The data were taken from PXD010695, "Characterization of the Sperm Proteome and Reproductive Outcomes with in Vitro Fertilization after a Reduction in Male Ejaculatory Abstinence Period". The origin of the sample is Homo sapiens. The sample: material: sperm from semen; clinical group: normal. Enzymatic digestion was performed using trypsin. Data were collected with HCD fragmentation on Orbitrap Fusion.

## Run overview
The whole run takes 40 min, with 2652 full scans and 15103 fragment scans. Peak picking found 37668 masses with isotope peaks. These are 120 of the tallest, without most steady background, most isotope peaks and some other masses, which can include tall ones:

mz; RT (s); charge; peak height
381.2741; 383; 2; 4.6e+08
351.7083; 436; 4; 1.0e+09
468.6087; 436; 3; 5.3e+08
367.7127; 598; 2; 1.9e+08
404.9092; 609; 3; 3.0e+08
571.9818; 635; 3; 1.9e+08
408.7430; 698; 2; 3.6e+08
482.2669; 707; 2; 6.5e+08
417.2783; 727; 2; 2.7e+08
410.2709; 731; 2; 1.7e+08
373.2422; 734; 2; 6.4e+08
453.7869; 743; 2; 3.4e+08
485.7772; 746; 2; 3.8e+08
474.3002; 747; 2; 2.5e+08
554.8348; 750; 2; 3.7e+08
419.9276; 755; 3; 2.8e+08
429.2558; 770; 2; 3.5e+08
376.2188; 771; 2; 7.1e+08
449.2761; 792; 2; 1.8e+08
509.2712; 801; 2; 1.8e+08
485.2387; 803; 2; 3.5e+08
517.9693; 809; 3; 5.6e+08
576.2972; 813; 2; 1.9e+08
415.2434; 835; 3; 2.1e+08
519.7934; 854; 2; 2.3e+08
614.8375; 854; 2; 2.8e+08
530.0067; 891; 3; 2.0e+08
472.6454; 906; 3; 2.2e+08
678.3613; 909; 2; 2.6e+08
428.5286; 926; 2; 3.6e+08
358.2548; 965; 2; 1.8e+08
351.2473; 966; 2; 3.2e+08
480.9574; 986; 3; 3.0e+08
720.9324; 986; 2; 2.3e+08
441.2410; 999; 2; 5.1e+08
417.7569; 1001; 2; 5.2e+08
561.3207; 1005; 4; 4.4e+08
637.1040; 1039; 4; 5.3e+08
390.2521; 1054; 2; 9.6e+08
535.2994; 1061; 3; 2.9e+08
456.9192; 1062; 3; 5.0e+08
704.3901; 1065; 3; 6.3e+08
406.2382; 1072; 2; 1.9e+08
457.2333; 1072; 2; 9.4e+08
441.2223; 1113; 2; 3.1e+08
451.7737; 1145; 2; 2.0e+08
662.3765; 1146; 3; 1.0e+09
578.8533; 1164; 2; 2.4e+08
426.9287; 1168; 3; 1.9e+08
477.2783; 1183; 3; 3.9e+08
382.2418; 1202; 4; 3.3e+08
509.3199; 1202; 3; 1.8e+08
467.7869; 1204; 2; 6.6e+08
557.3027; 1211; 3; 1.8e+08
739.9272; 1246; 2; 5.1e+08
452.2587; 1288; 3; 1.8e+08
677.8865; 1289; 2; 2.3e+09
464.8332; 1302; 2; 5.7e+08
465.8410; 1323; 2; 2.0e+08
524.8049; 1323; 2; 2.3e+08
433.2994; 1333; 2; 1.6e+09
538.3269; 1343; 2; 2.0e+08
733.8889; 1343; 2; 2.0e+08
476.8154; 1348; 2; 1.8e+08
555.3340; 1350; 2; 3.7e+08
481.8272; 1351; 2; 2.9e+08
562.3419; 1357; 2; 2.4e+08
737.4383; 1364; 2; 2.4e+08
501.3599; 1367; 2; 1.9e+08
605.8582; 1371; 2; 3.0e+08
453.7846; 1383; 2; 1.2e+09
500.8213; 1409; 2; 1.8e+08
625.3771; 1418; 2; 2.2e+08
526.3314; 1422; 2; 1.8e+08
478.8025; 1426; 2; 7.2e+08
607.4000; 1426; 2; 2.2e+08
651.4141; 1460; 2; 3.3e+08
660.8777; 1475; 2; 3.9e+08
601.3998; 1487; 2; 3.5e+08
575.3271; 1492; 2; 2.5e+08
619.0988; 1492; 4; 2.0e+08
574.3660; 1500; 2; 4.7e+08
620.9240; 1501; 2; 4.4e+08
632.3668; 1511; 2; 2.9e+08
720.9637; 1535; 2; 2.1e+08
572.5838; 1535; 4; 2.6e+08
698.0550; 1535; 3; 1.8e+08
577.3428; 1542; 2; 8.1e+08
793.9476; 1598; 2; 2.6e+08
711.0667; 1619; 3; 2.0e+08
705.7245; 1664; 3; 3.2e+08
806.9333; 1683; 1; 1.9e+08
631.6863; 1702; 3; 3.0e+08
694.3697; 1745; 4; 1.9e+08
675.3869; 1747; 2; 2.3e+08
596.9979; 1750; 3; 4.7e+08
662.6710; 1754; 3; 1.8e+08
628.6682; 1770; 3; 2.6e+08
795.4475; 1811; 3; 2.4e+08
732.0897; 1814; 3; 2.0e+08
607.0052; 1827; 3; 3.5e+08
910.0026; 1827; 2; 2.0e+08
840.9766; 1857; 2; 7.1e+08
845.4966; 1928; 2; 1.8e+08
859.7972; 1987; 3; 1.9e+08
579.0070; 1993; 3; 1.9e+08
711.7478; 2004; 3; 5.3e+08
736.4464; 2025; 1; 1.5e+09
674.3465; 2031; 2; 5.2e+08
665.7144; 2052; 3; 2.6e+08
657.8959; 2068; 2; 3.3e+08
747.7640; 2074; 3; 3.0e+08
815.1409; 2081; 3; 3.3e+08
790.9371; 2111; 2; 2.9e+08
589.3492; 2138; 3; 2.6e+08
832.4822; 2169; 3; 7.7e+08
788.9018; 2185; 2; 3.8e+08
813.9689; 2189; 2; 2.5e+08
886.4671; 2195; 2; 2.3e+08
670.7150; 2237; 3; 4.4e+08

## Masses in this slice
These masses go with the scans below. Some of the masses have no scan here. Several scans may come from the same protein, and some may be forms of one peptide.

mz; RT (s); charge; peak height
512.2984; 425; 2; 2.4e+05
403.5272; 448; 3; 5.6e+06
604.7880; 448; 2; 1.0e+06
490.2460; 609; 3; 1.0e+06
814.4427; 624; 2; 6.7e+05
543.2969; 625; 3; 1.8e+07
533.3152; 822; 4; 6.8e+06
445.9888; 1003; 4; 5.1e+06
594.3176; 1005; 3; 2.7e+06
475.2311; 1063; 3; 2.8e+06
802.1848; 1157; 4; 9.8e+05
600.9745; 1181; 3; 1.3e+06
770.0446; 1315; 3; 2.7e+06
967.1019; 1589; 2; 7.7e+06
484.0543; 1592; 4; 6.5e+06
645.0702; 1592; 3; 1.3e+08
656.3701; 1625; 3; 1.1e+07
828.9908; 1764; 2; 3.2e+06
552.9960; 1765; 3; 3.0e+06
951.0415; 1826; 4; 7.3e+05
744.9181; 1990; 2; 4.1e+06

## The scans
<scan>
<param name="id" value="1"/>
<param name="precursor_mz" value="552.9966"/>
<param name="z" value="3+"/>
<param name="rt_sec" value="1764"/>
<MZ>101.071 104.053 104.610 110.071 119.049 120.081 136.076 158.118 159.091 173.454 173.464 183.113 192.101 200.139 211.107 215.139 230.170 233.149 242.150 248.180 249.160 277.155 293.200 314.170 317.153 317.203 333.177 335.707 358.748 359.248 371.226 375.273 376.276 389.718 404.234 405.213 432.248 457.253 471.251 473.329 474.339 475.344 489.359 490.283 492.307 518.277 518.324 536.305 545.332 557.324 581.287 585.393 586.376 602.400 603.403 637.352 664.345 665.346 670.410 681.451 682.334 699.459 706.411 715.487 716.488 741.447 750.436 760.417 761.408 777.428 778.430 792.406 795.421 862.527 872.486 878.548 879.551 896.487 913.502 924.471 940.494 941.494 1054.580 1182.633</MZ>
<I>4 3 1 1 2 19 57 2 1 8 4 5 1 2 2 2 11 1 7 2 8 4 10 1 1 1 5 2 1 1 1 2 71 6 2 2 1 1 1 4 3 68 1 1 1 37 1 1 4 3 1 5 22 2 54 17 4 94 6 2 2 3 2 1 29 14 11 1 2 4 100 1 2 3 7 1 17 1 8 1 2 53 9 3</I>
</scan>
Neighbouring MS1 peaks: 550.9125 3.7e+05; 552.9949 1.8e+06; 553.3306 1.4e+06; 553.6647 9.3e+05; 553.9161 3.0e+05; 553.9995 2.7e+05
Labelled peaks: y1+ at 376.276 | y2+ at 475.344 | y3+ at 603.403 | y4+ at 716.488 | y4++ at 358.748 | y5+ at 879.551 | b1+ at 317.203 | b2+ at 404.234 | b3+ at 518.277 | b4+ at 665.346 | b5+ at 778.430 | b6+ at 941.494 | b7+ at 1054.580 | b8+ at 1182.633 | y1-NH3+ at 359.248 | y3-H2O+ at 585.393 | y3-NH3+ at 586.376 | y4-NH3+ at 699.459 | y5-NH3+ at 862.527 | b5-H2O+ at 760.417 | b5-NH3+ at 761.408 | b6-NH3+ at 924.471 | a3+ at 490.283 | a4+ at 637.352 | a5+ at 750.436 | a6+ at 913.502 | internal LQ at 242.150 | internal LY-CO at 249.160 | internal LY at 277.155 | internal YLQ at 405.213 | imm(Q) at 101.071 | imm(F) at 120.081 | imm(Y) at 136.076 | cleaved tag at 230.170
First choice: [+229.1629]-SSNFLYLQVK[+229.1629] (very high, 99%)
Source protein: Protein HTATIP2 (HTATIP2, Q9BUP3)

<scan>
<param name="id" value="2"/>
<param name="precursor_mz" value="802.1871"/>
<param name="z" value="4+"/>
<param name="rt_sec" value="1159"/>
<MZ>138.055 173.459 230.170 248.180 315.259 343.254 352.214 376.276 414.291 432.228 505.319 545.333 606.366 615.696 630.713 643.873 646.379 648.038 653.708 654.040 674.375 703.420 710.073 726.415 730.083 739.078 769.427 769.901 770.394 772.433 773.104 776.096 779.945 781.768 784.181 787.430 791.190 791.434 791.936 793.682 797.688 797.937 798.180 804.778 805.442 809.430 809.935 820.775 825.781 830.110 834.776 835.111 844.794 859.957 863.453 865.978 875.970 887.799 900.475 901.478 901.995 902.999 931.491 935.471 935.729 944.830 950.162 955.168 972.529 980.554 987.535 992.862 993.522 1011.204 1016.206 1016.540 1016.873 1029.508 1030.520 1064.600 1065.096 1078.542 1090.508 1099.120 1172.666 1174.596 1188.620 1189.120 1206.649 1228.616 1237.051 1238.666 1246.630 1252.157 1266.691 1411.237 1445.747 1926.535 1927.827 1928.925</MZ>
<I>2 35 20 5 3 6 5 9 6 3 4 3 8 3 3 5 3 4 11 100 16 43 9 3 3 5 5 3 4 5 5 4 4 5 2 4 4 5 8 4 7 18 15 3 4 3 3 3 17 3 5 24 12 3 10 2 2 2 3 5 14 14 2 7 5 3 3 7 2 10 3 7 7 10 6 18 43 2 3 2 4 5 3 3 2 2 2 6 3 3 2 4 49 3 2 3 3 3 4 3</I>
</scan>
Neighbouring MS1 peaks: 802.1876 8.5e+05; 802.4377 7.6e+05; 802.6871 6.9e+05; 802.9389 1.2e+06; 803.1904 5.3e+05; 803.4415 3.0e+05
Labelled peaks: y1+ at 376.276 | y2+ at 505.319 | y3+ at 606.366 | y4+ at 703.420 | y4++ at 352.214 | y5+ at 863.453 | y5++ at 432.228 | y7+ at 1078.542 | y9+ at 1246.630 | y11++ at 859.957 | y13+++ at 726.415 | y14+++ at 769.427 | y16++ at 1266.691 | y16+++ at 844.794 | y17+++ at 887.799 | y18+++ at 931.491 | y19+++ at 955.168 | b1+ at 343.254 | b2+ at 414.291 | b3+ at 545.333 | b4+ at 674.375 | b6+ at 900.475 | b7+ at 1029.508 | b10+++ at 615.696 | b11++ at 980.554 | b11+++ at 654.040 | b13++ at 1064.600 | b13+++ at 710.073 | b14+++ at 739.078 | b15+++ at 781.768 | b16++ at 1252.157 | b16+++ at 835.111 | y9-H2O+ at 1228.616 | b14-H2O++ at 1099.120 | a1+ at 315.259 | a4+ at 646.379 | prec-H2O++++ at 797.688 | prec-NH3++++ at 797.937 | cleaved tag at 230.170 | b7+ 13C at 1030.520 | b13++ 13C at 1065.096
First choice: [+229.1629]-LAMEPEETK[+229.1629]K[+229.1629]DPASQC[+57.0215]PTEK[+229.1629] (very high, 99%)
Source protein: Transcription regulator protein BACH1 (BACH1, O14867)

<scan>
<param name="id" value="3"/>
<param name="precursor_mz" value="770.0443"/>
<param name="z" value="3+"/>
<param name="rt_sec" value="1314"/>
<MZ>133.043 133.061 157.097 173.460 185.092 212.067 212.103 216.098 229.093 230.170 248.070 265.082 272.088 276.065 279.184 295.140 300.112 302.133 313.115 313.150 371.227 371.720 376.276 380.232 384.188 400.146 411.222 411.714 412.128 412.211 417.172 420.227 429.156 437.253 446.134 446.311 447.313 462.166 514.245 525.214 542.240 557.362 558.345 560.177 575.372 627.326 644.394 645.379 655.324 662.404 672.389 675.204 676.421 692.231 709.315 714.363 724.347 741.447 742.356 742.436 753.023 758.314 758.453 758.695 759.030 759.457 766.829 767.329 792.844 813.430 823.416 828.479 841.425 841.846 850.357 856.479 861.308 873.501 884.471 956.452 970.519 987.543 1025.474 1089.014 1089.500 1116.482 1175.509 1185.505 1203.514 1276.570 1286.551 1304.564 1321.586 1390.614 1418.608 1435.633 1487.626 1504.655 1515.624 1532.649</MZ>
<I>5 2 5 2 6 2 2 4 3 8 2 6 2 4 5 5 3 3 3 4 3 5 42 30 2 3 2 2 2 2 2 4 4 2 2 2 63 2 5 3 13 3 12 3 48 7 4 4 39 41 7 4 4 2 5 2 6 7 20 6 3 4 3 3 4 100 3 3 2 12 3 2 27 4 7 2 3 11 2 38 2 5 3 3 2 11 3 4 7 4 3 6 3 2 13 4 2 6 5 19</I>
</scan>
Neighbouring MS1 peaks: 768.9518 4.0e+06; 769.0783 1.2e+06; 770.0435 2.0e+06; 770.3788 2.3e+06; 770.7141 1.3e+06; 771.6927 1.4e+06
Labelled peaks: y1+ at 376.276 | y2+ at 447.313 | y3+ at 575.372 | y4+ at 662.404 | y5+ at 759.457 | y5++ at 380.232 | y6+ at 873.501 | y6++ at 437.253 | y7+ at 987.543 | b11+ at 1321.586 | b12+ at 1435.633 | y3-H2O+ at 557.362 | y3-NH3+ at 558.345 | y4-H2O+ at 644.394 | y4-NH3+ at 645.379 | y5-H2O+ at 741.447 | y5-NH3+ at 742.436 | y5-H2O++ at 371.227 | y5-NH3++ at 371.720 | y6-NH3+ at 856.479 | y7-NH3+ at 970.519 | b2-NH3+ at 300.112 | b3-NH3+ at 429.156 | b4-NH3+ at 542.240 | b5-NH3+ at 655.324 | b6-NH3+ at 742.356 | b7-NH3+ at 841.425 | b8-NH3+ at 956.452 | b9-NH3+ at 1116.482 | b10-NH3+ at 1203.514 | b11-NH3+ at 1304.564 | b12-NH3+ at 1418.608 | b12-H2O++ at 709.315 | b13-NH3+ at 1532.649 | b13-NH3++ at 766.829 | a1+ at 133.043 | internal PS-CO at 157.097 | internal PS at 185.092 | internal NP at 212.103 | internal TN at 216.098 | internal NN at 229.093 | internal C[+57.0215]S at 248.070 | internal DC[+57.0215] at 276.065 | internal PSQ-H2O at 295.140 | internal SVD at 302.133 | internal PSQ at 313.150 | internal PSQA at 384.188 | internal STNN at 417.172 | internal SVDC[+57.0215] at 462.166 | cleaved tag at 230.170 | b13-NH3++ 13C at 767.329
First choice: C[+57.0215]REILSVDC[+57.0215]STNNPSQAK[+229.1629] (high, 90%)
Source protein: Clusterin (CLU, P10909)

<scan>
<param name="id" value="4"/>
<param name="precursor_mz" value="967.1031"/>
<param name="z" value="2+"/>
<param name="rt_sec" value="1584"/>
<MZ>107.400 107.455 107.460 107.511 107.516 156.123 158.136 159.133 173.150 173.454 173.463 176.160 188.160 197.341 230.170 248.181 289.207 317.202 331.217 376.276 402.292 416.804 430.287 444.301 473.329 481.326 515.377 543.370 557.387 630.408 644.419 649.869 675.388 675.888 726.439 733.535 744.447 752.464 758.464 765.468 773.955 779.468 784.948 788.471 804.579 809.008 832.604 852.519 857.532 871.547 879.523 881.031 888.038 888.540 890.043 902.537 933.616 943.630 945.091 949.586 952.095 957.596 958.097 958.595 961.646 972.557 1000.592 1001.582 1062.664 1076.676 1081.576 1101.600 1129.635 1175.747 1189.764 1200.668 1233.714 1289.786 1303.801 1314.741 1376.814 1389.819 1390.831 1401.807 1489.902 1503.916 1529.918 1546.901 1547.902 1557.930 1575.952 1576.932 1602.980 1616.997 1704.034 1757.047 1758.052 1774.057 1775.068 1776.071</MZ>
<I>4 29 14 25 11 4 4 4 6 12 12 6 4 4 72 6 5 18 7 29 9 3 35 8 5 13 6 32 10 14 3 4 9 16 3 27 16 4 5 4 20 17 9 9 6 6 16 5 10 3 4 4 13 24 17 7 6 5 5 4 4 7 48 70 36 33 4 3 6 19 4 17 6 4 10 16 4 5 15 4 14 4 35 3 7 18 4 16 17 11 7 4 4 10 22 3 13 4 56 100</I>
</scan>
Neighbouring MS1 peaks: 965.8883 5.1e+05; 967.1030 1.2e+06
Labelled peaks: y1+ at 376.276 | y2+ at 733.535 | y3+ at 832.604 | y4+ at 961.646 | y5+ at 1076.676 | y6+ at 1189.764 | y7+ at 1303.801 | y8+ at 1390.831 | y9+ at 1503.916 | y9++ at 752.464 | y10+ at 1616.997 | y10++ at 809.008 | b1+ at 317.202 | b2+ at 430.287 | b3+ at 543.370 | b4+ at 630.408 | b5+ at 744.447 | b6+ at 857.532 | b7+ at 972.557 | b8+ at 1101.600 | b9+ at 1200.668 | b10+ at 1557.930 | b10++ at 779.468 | y4-H2O+ at 943.630 | b5-H2O+ at 726.439 | a1+ at 289.207 | a2+ at 402.292 | a3+ at 515.377 | prec-H2O++ at 958.097 | prec-NH3++ at 958.595 | cleaved tag at 230.170
First choice: [+229.1629]-SLLSNLDEVK[+229.1629]K[+229.1629] (very high, 99%)
Source protein: Programmed cell death 6-interacting protein (PDCD6IP, Q8WUM4)

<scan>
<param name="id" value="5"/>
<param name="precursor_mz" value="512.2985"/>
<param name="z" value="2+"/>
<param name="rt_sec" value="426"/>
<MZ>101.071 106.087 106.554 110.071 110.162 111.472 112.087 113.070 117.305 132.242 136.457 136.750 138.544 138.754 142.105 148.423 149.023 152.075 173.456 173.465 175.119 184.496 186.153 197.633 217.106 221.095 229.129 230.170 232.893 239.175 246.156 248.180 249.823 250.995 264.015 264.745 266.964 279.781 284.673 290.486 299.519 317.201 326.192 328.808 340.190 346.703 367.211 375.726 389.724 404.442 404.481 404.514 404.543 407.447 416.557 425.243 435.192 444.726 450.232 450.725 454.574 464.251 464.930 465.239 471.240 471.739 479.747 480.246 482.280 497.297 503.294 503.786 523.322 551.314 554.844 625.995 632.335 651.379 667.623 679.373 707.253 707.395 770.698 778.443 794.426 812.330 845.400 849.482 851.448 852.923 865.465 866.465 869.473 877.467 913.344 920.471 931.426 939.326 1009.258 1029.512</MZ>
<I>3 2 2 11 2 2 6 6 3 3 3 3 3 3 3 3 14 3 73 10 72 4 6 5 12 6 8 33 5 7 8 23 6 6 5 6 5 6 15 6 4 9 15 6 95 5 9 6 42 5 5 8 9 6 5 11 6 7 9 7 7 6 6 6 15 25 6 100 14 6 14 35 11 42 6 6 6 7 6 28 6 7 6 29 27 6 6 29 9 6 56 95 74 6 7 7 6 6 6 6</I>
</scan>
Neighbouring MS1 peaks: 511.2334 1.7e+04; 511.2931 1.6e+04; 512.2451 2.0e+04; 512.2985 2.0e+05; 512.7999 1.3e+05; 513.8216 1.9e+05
Labelled peaks: -
First choice: not identified

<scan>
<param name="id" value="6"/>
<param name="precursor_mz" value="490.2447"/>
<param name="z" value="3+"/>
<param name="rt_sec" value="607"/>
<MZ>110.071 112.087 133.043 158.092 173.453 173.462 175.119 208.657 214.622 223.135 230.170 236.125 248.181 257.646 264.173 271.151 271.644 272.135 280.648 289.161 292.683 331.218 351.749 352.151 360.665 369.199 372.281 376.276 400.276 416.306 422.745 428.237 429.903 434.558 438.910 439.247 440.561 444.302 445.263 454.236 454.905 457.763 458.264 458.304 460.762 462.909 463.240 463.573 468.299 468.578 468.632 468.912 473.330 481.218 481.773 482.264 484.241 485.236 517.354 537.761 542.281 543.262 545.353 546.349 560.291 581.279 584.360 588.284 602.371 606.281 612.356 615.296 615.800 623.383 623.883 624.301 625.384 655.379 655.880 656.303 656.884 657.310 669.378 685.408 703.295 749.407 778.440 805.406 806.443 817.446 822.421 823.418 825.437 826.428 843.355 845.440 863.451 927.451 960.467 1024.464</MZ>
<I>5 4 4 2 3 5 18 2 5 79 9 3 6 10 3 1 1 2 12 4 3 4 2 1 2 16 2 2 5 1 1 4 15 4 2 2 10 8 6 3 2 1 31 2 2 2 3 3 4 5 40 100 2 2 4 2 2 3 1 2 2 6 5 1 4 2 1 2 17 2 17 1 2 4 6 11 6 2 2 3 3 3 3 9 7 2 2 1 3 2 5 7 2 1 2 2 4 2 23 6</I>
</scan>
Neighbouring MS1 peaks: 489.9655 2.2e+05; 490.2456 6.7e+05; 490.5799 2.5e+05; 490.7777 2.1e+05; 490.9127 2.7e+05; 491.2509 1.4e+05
Labelled peaks: y1+ at 175.119 | y3+ at 445.263 | y3++ at 223.135 | y4+ at 560.291 | y4++ at 280.648 | y5++ at 360.665 | b1+ at 331.218 | b2+ at 444.302 | b3+ at 545.353 | b4+ at 602.371 | b5+ at 749.407 | b7+ at 1024.464 | y1-NH3+ at 158.092 | y3-NH3+ at 428.237 | y3-NH3++ at 214.622 | y4-H2O+ at 542.281 | y4-NH3+ at 543.262 | y4-NH3++ at 272.135 | y5-NH3+ at 703.295 | y5-NH3++ at 352.151 | b4-H2O+ at 584.360 | b5-CH4SO+ at 685.408 | b6-CH4SO+ at 845.440 | b7-CH4SO+ at 960.467 | a2+ at 416.306 | a3+ at 517.354 | prec-CH4SO+++ at 468.912 | prec-H2O+++ at 484.241 | imm(R-NH3) at 112.087 | imm(C(cam)) at 133.043 | cleaved tag at 230.170
First choice: [+229.1629]-TITGM[+15.9949]C[+57.0215]N[+0.9840]NRR (high, 95%)
Source protein: Myeloperoxidase (MPO, P05164)

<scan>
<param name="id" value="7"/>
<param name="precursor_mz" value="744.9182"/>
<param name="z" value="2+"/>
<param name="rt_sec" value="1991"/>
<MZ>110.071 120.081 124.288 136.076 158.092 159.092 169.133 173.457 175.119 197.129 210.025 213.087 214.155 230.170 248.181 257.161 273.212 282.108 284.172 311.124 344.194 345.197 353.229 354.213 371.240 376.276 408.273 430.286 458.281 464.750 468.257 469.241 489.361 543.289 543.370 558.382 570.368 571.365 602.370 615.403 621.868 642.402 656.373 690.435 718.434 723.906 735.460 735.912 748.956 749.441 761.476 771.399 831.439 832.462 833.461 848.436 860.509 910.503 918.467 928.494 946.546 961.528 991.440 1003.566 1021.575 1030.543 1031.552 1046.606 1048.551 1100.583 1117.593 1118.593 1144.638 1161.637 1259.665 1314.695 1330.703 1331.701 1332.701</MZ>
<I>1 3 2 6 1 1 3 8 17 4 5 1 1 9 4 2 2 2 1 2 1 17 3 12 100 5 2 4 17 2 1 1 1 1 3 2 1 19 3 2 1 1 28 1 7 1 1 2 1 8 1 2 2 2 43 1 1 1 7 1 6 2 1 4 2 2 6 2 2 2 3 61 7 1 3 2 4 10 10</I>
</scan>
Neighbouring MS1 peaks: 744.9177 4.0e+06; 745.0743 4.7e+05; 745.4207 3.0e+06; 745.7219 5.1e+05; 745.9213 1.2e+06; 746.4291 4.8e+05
Labelled peaks: y1+ at 175.119 | y3+ at 371.240 | y5+ at 543.289 | y6+ at 656.373 | y7+ at 771.399 | y8+ at 918.467 | y9+ at 1031.552 | y10+ at 1144.638 | b1+ at 345.197 | b2+ at 458.281 | b3+ at 571.365 | b4+ at 718.434 | b5+ at 833.461 | b6+ at 946.546 | b7+ at 1003.566 | b8+ at 1118.593 | y1-NH3+ at 158.092 | y2-NH3+ at 257.161 | y3-H2O+ at 353.229 | y3-NH3+ at 354.213 | y4-H2O+ at 468.257 | y4-NH3+ at 469.241 | b8-H2O+ at 1100.583 | a2+ at 430.286 | a3+ at 543.370 | a4+ at 690.435 | prec-H2O++ at 735.912 | internal PV-CO at 169.133 | internal PV at 197.129 | internal DP at 213.087 | imm(F) at 120.081 | cleaved tag at 230.170
First choice: [+229.1629]-DLIFDLGDPVR (very high, 99%)
Source protein: Dynein regulatory complex subunit 7 (DRC7, Q8IY82)

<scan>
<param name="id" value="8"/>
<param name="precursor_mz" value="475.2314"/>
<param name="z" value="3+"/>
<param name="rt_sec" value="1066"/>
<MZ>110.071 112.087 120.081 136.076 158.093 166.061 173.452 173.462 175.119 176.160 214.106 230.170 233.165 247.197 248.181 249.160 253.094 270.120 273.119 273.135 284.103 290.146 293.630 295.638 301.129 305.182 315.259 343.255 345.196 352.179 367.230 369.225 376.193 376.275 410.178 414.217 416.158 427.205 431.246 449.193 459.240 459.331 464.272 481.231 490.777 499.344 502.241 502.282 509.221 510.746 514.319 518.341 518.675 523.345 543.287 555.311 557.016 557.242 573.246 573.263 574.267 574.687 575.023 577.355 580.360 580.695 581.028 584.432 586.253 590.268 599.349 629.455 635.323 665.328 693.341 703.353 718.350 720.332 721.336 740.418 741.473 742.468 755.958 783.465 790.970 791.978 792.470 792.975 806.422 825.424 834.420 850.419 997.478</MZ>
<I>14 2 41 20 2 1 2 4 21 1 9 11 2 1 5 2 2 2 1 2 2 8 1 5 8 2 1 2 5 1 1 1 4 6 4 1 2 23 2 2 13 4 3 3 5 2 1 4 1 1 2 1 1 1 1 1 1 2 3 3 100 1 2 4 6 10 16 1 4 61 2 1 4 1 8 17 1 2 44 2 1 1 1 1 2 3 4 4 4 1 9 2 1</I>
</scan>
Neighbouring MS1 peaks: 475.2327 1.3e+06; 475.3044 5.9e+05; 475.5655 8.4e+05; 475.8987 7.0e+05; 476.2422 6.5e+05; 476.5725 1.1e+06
Labelled peaks: y1+ at 175.119 | y2+ at 290.146 | y3+ at 427.205 | y3++ at 214.106 | y4+ at 590.268 | y4++ at 295.638 | y5+ at 703.353 | y5++ at 352.179 | y6+ at 850.419 | b1+ at 345.196 | b2+ at 459.240 | b3+ at 574.267 | b4+ at 721.336 | b5+ at 834.420 | b6+ at 997.478 | y1-NH3+ at 158.093 | y2-NH3+ at 273.119 | y3-NH3+ at 410.178 | y4-NH3+ at 573.246 | b3-NH3+ at 557.242 | a2+ at 431.246 | a4+ at 693.341 | a5+ at 806.422 | internal HD at 253.094 | internal YH-CO at 273.135 | internal YH at 301.129 | internal IYH at 414.217 | internal YHD at 416.158 | imm(H) at 110.071 | imm(R-NH3) at 112.087 | imm(F) at 120.081 | imm(Y) at 136.076 | cleaved tag at 230.170
First choice: [+229.1629]-DNDFIYHDR (very high, 99%)
Source protein: Programmed cell death 6-interacting protein (PDCD6IP, Q8WUM4)

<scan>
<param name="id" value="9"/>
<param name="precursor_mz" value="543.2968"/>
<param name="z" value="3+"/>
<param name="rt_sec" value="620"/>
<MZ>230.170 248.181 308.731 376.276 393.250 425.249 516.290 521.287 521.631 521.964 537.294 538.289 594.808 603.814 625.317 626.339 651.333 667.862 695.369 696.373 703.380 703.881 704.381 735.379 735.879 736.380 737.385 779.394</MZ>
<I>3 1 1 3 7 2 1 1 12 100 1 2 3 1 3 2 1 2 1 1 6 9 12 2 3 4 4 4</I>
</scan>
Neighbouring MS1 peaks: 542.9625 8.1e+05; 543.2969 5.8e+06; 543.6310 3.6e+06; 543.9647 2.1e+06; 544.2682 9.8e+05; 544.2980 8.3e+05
Labelled peaks: y1+ at 376.276 | y3+ at 651.333 | y4+ at 779.394 | y6++ at 626.339 | b3++ at 425.249 | prec-CH4SO+++ at 521.964 | prec-H2O+++ at 537.294 | cleaved tag at 230.170
First choice: [+229.1629]-M[+15.9949]K[+229.1629]DQC[+57.0215]DK[+229.1629] (high, 90%)
Source protein: Clusterin (CLU, P10909)

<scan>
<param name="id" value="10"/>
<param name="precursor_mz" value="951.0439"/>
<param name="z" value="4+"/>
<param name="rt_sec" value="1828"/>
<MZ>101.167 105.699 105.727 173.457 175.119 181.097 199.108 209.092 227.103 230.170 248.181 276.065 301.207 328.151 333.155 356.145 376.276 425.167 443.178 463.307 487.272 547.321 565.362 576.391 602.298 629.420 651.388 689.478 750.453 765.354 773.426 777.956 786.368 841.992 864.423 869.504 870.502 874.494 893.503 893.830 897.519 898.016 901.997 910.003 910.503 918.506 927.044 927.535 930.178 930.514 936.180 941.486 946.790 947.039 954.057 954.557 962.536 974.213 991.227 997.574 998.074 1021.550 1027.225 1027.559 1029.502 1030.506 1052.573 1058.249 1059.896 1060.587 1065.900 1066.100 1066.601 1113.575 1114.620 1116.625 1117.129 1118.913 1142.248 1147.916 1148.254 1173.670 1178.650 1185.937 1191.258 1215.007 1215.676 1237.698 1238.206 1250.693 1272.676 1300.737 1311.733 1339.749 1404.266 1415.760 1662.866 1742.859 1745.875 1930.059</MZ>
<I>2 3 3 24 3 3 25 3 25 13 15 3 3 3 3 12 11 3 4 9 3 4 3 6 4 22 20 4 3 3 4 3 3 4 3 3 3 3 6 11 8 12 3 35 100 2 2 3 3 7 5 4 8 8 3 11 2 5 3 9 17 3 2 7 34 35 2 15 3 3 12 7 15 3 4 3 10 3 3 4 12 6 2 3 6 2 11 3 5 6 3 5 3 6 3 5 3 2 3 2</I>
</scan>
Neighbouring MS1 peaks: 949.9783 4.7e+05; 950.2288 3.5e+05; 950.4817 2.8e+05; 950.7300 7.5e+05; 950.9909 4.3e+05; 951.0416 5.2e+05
Labelled peaks: y1+ at 376.276 | y4+ at 629.420 | y12++ at 918.506 | y17++ at 1173.670 | y19++ at 1250.693 | b1+ at 301.207 | b6++ at 565.362 | b8++ at 651.388 | b11++ at 777.956 | b12++ at 841.992 | b13++ at 870.502 | b14++ at 927.044 | b18++ at 1178.650 | b23+++ at 1058.249 | y8-NH3+ at 1300.737 | y12-NH3++ at 910.003 | prec-NH3++++ at 946.790 | cleaved tag at 230.170 | prec-NH3++++ 13C at 947.039
First choice: [+229.1629]-AVC[+57.0215]VLK[+229.1629]GDGPVQGIINFEQK[+229.1629]ESN[+0.9840]GPVK[+229.1629] (moderate, 70%); [+229.1629]-AVC[+57.0215]VLK[+229.1629]GDGPVQGIIN[+0.9840]FEQK[+229.1629]ESNGPVK[+229.1629] (very low, 5%)
Source protein: Superoxide dismutase [Cu-Zn] (SOD1, P00441), if the peptide is right

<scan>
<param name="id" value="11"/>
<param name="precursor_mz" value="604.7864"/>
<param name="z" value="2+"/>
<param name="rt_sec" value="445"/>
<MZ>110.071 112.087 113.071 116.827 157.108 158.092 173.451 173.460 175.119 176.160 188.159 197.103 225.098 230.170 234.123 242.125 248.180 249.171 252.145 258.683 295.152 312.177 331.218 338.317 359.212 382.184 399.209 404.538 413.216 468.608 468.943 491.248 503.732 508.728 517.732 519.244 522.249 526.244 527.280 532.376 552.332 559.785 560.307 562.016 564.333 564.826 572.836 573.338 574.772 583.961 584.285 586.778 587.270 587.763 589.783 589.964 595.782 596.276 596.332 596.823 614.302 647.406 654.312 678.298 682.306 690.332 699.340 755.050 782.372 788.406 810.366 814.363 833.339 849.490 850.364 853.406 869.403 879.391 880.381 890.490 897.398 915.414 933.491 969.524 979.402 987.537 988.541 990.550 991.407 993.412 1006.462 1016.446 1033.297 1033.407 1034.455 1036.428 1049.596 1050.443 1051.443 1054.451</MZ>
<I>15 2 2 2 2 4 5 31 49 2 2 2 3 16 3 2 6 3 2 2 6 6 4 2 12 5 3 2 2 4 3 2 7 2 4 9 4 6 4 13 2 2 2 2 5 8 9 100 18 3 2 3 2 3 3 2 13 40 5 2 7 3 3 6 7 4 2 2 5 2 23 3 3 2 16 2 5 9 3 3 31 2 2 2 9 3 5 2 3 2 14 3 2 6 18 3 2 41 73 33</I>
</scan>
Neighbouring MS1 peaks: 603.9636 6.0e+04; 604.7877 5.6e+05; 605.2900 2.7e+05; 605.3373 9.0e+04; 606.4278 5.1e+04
Labelled peaks: y1+ at 175.119 | y2+ at 312.177 | y3+ at 399.209 | y5+ at 690.332 | y6+ at 850.364 | b1+ at 359.212 | b2+ at 519.244 | b3+ at 682.306 | b4+ at 810.366 | b5+ at 897.398 | b6+ at 1034.455 | b6++ at 517.732 | y1-H2O+ at 157.108 | y1-NH3+ at 158.092 | y2-NH3+ at 295.152 | y3-NH3+ at 382.184 | y6-NH3+ at 833.339 | b5-H2O+ at 879.391 | b6-H2O+ at 1016.446 | b6-H2O++ at 508.728 | a1+ at 331.218 | a2+ at 491.248 | a3+ at 654.312 | a4+ at 782.372 | a5+ at 869.403 | a6+ at 1006.462 | prec-H2O++ at 595.782 | prec-NH3++ at 596.276 | imm(H) at 110.071 | imm(R-NH3) at 112.087 | cleaved tag at 230.170
First choice: [+229.1629]-EC[+57.0215]YQSHR (very high, 99%)
Source protein: Programmed cell death 6-interacting protein (PDCD6IP, Q8WUM4)

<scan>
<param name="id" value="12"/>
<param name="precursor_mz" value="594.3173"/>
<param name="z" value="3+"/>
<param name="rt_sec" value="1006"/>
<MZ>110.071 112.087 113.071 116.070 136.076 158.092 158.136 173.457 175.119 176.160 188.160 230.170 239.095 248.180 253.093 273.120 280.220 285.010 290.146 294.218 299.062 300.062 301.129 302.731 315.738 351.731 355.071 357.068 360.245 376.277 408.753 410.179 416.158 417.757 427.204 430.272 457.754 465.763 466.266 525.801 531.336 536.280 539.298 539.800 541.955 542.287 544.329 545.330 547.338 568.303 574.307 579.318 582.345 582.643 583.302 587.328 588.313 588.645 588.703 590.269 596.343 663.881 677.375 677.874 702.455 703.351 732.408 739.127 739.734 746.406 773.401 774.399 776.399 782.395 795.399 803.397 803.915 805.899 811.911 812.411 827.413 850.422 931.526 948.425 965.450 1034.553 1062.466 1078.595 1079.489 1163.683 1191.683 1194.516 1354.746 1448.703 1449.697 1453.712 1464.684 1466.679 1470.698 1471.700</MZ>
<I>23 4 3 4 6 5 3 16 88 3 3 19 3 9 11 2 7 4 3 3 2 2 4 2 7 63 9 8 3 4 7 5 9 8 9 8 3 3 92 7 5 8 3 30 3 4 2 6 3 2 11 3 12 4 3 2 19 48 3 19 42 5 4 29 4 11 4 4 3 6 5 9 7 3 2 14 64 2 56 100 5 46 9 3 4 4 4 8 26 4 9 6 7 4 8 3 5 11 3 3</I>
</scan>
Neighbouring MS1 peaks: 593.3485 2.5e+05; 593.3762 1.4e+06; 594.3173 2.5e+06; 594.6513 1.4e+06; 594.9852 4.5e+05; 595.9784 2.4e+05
Relative to scan 8, the neutral mass is about 357.26 Da heavier. Shared peaks include scan 8's y1+, y2+, y3+, y4+, y5+ and y6+. Shifted by that mass: that scan's b1+ to 702.455 (b2+ here), b3+ to 931.526 (b4+ here), b4+ to 1078.595 (b5+ here), b5+ to 1191.683 (b6+ here), b6+ to 1354.746 (b7+ here).
Labelled peaks: y1+ at 175.119 | y2+ at 290.146 | y3+ at 427.204 | y4+ at 590.269 | y5+ at 703.351 | y6+ at 850.422 | y7+ at 965.450 | y8+ at 1079.489 | y9+ at 1194.516 | b1++ at 294.218 | b2+ at 702.455 | b2++ at 351.731 | b3++ at 408.753 | b4+ at 931.526 | b4++ at 466.266 | b5+ at 1078.595 | b5++ at 539.800 | b6+ at 1191.683 | b6++ at 596.343 | b7+ at 1354.746 | b7++ at 677.874 | b8++ at 746.406 | b9++ at 803.915 | y1-NH3+ at 158.092 | y2-NH3+ at 273.120 | y3-NH3+ at 410.179 | y7-NH3+ at 948.425 | y8-NH3+ at 1062.466 | b4-NH3++ at 457.754 | b9-NH3++ at 795.399 | a6+ at 1163.683 | prec-H2O+++ at 588.313 | prec-NH3+++ at 588.645 | internal HD at 253.093 | internal YH at 301.129 | internal YHD at 416.158 | imm(H) at 110.071 | imm(R-NH3) at 112.087 | imm(Y) at 136.076 | cleaved tag at 230.170
First choice: [+229.1629]-K[+229.1629]DNDFIYHDR (very high, 99%)
Source protein: Programmed cell death 6-interacting protein (PDCD6IP, Q8WUM4)

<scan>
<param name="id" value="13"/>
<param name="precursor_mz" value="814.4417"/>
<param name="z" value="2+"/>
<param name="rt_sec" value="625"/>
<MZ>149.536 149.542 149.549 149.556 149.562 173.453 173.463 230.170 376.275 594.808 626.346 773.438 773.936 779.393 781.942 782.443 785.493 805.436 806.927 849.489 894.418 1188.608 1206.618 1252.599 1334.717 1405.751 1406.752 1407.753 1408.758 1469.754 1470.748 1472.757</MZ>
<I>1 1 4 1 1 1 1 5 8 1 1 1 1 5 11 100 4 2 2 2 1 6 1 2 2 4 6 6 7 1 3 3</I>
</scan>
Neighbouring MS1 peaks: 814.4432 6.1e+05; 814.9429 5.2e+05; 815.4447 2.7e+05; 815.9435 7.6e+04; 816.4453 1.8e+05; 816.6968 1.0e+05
Same neutral mass as scan 9, in a different charge state and at about the same time. Recurring here: scan 9's y1+, y4+ and y6++.
Labelled peaks: y1+ at 376.275 | y4+ at 779.393 | y5+ at 894.418 | y6++ at 626.346 | b3+ at 849.489 | b6+ at 1252.599 | b3-CH4SO+ at 785.493 | b6-CH4SO+ at 1188.608 | prec-CH4SO++ at 782.443 | prec-H2O++ at 805.436 | cleaved tag at 230.170
First choice: [+229.1629]-M[+15.9949]K[+229.1629]DQC[+57.0215]DK[+229.1629] (high, 90%)
Source protein: Clusterin (CLU, P10909)

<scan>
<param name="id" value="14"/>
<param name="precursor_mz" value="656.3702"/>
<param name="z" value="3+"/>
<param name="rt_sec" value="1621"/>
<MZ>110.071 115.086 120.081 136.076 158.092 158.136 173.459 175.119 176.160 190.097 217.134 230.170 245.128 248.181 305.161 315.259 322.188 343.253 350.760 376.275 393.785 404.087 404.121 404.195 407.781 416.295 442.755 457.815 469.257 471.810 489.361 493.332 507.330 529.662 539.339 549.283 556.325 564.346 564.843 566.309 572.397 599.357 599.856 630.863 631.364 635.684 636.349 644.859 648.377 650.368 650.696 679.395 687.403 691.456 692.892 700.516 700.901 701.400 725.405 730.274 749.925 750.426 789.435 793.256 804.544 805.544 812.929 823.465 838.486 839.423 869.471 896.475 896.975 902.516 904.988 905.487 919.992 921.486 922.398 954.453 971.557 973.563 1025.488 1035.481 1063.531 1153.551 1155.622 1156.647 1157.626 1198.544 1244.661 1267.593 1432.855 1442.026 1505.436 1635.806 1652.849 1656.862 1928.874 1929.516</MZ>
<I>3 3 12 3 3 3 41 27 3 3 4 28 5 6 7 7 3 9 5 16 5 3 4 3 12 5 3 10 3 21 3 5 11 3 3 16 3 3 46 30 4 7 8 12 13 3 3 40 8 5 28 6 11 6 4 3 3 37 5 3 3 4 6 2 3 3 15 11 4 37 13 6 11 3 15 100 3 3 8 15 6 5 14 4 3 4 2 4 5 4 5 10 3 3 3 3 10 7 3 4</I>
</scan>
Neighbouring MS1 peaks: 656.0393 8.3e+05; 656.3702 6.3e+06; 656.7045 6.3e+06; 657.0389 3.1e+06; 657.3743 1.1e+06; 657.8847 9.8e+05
Labelled peaks: y1+ at 175.119 | y2+ at 322.188 | y3+ at 469.257 | y4+ at 566.309 | y5+ at 679.395 | y6+ at 839.423 | y7+ at 954.453 | y8+ at 1025.488 | y9+ at 1153.551 | y10+ at 1267.593 | y11++ at 812.929 | b1+ at 343.253 | b2+ at 700.516 | b2++ at 350.760 | b3++ at 407.781 | b4++ at 471.810 | b5++ at 507.330 | b6++ at 564.843 | b7++ at 644.859 | b8++ at 701.400 | b9++ at 749.925 | b10++ at 823.465 | y1-NH3+ at 158.092 | y2-NH3+ at 305.161 | y4-NH3+ at 549.283 | b6-NH3++ at 556.325 | b7-NH3++ at 636.349 | b8-NH3++ at 692.892 | a1+ at 315.259 | prec-H2O+++ at 650.368 | prec-NH3+++ at 650.696 | internal PF-CO at 217.134 | internal PF at 245.128 | imm(F) at 120.081 | cleaved tag at 230.170 | b9++ 13C at 750.426
First choice: [+229.1629]-IK[+229.1629]NQADC[+57.0215]IPFFR (very high, 99%)
Source protein: Myeloperoxidase (MPO, P05164)

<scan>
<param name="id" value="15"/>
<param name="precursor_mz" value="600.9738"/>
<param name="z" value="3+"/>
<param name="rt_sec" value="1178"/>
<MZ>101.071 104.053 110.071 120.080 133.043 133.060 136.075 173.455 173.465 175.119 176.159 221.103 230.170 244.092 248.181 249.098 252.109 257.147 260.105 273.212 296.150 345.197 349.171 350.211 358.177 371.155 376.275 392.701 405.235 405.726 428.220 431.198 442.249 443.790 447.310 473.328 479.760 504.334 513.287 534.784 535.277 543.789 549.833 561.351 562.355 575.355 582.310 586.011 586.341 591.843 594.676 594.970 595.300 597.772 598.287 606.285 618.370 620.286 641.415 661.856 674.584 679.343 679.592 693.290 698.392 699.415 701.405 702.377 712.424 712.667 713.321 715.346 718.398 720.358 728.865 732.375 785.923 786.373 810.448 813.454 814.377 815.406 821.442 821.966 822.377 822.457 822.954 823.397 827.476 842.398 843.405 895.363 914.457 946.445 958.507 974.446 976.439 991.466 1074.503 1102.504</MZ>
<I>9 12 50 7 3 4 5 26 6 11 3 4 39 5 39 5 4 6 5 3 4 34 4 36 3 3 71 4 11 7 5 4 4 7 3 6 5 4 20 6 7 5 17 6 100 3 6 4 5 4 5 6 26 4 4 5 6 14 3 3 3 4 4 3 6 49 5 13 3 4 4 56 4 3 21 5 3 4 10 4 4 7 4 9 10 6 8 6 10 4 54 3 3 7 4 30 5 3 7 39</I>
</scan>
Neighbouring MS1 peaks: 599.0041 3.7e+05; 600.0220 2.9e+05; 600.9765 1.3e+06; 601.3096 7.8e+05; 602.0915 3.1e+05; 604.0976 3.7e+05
Labelled peaks: y1+ at 376.275 | y2+ at 562.355 | y3+ at 699.415 | y3++ at 350.211 | y4+ at 827.476 | y5+ at 958.507 | y5++ at 479.760 | y6++ at 543.789 | y10++ at 728.865 | b1+ at 345.197 | b2+ at 442.249 | b3+ at 513.287 | b5+ at 715.346 | b6+ at 843.405 | b7+ at 974.446 | b8+ at 1102.504 | b9++ at 620.286 | b10++ at 713.321 | y4-NH3+ at 810.448 | y4-NH3++ at 405.726 | y6-NH3++ at 535.277 | b4-H2O+ at 582.310 | a6+ at 815.406 | a7+ at 946.445 | a8+ at 1074.503 | prec-H2O+++ at 594.970 | prec-NH3+++ at 595.300 | internal DQ at 244.092 | internal QM at 260.105 | internal PASD at 371.155 | imm(Q) at 101.071 | imm(M) at 104.053 | imm(H) at 110.071 | cleaved tag at 230.170
First choice: [+229.1629]-DPASDQMQHWK[+229.1629] (very high, 99%)
Source protein: Catalase (CAT, P04040)

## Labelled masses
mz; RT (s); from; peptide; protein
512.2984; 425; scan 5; unlabelled; -
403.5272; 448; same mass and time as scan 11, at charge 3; [+229.1629]-EC[+57.0215]YQSHR; PDCD6IP
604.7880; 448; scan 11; [+229.1629]-EC[+57.0215]YQSHR; PDCD6IP
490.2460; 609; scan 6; [+229.1629]-TITGM[+15.9949]C[+57.0215]N[+0.9840]NRR; MPO
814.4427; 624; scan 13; [+229.1629]-M[+15.9949]K[+229.1629]DQC[+57.0215]DK[+229.1629]; CLU
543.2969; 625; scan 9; [+229.1629]-M[+15.9949]K[+229.1629]DQC[+57.0215]DK[+229.1629]; CLU
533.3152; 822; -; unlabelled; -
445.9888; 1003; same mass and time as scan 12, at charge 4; [+229.1629]-K[+229.1629]DNDFIYHDR; PDCD6IP
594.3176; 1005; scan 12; [+229.1629]-K[+229.1629]DNDFIYHDR; PDCD6IP
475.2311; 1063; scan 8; [+229.1629]-DNDFIYHDR; PDCD6IP
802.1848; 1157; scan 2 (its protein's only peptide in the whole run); [+229.1629]-LAMEPEETK[+229.1629]K[+229.1629]DPASQC[+57.0215]PTEK[+229.1629]; BACH1 (rests on one peptide)
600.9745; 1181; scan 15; [+229.1629]-DPASDQMQHWK[+229.1629]; CAT
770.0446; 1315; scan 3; C[+57.0215]REILSVDC[+57.0215]STNNPSQAK[+229.1629]; CLU
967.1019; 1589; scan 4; [+229.1629]-SLLSNLDEVK[+229.1629]K[+229.1629]; PDCD6IP
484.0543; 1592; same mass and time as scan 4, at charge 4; [+229.1629]-SLLSNLDEVK[+229.1629]K[+229.1629]; PDCD6IP
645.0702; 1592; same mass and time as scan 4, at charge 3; [+229.1629]-SLLSNLDEVK[+229.1629]K[+229.1629]; PDCD6IP
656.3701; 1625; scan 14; [+229.1629]-IK[+229.1629]NQADC[+57.0215]IPFFR; MPO
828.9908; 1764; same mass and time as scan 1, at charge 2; [+229.1629]-SSNFLYLQVK[+229.1629]; HTATIP2
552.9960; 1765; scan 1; [+229.1629]-SSNFLYLQVK[+229.1629]; HTATIP2
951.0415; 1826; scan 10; [+229.1629]-AVC[+57.0215]VLK[+229.1629]GDGPVQGIINFEQK[+229.1629]ESN[+0.9840]GPVK[+229.1629] (uncertain); SOD1, if the peptide is right
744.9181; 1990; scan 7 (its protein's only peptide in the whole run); [+229.1629]-DLIFDLGDPVR; DRC7 (rests on one peptide)

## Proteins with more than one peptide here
- Scans 3, 9 and 13: 2 peptides of Clusterin (CLU, P10909). These scans cover residues 298-322 of its 449 residues.
- Scans 4, 8, 11 and 12: 4 peptides of Programmed cell death 6-interacting protein (PDCD6IP, Q8WUM4). These scans cover residues 313-322, 511-517 and 554-564 of its 868 residues.
- Scans 6 and 14: 2 peptides of Myeloperoxidase (MPO, P05164). These scans cover residues 175-184 and 303-314 of its 745 residues.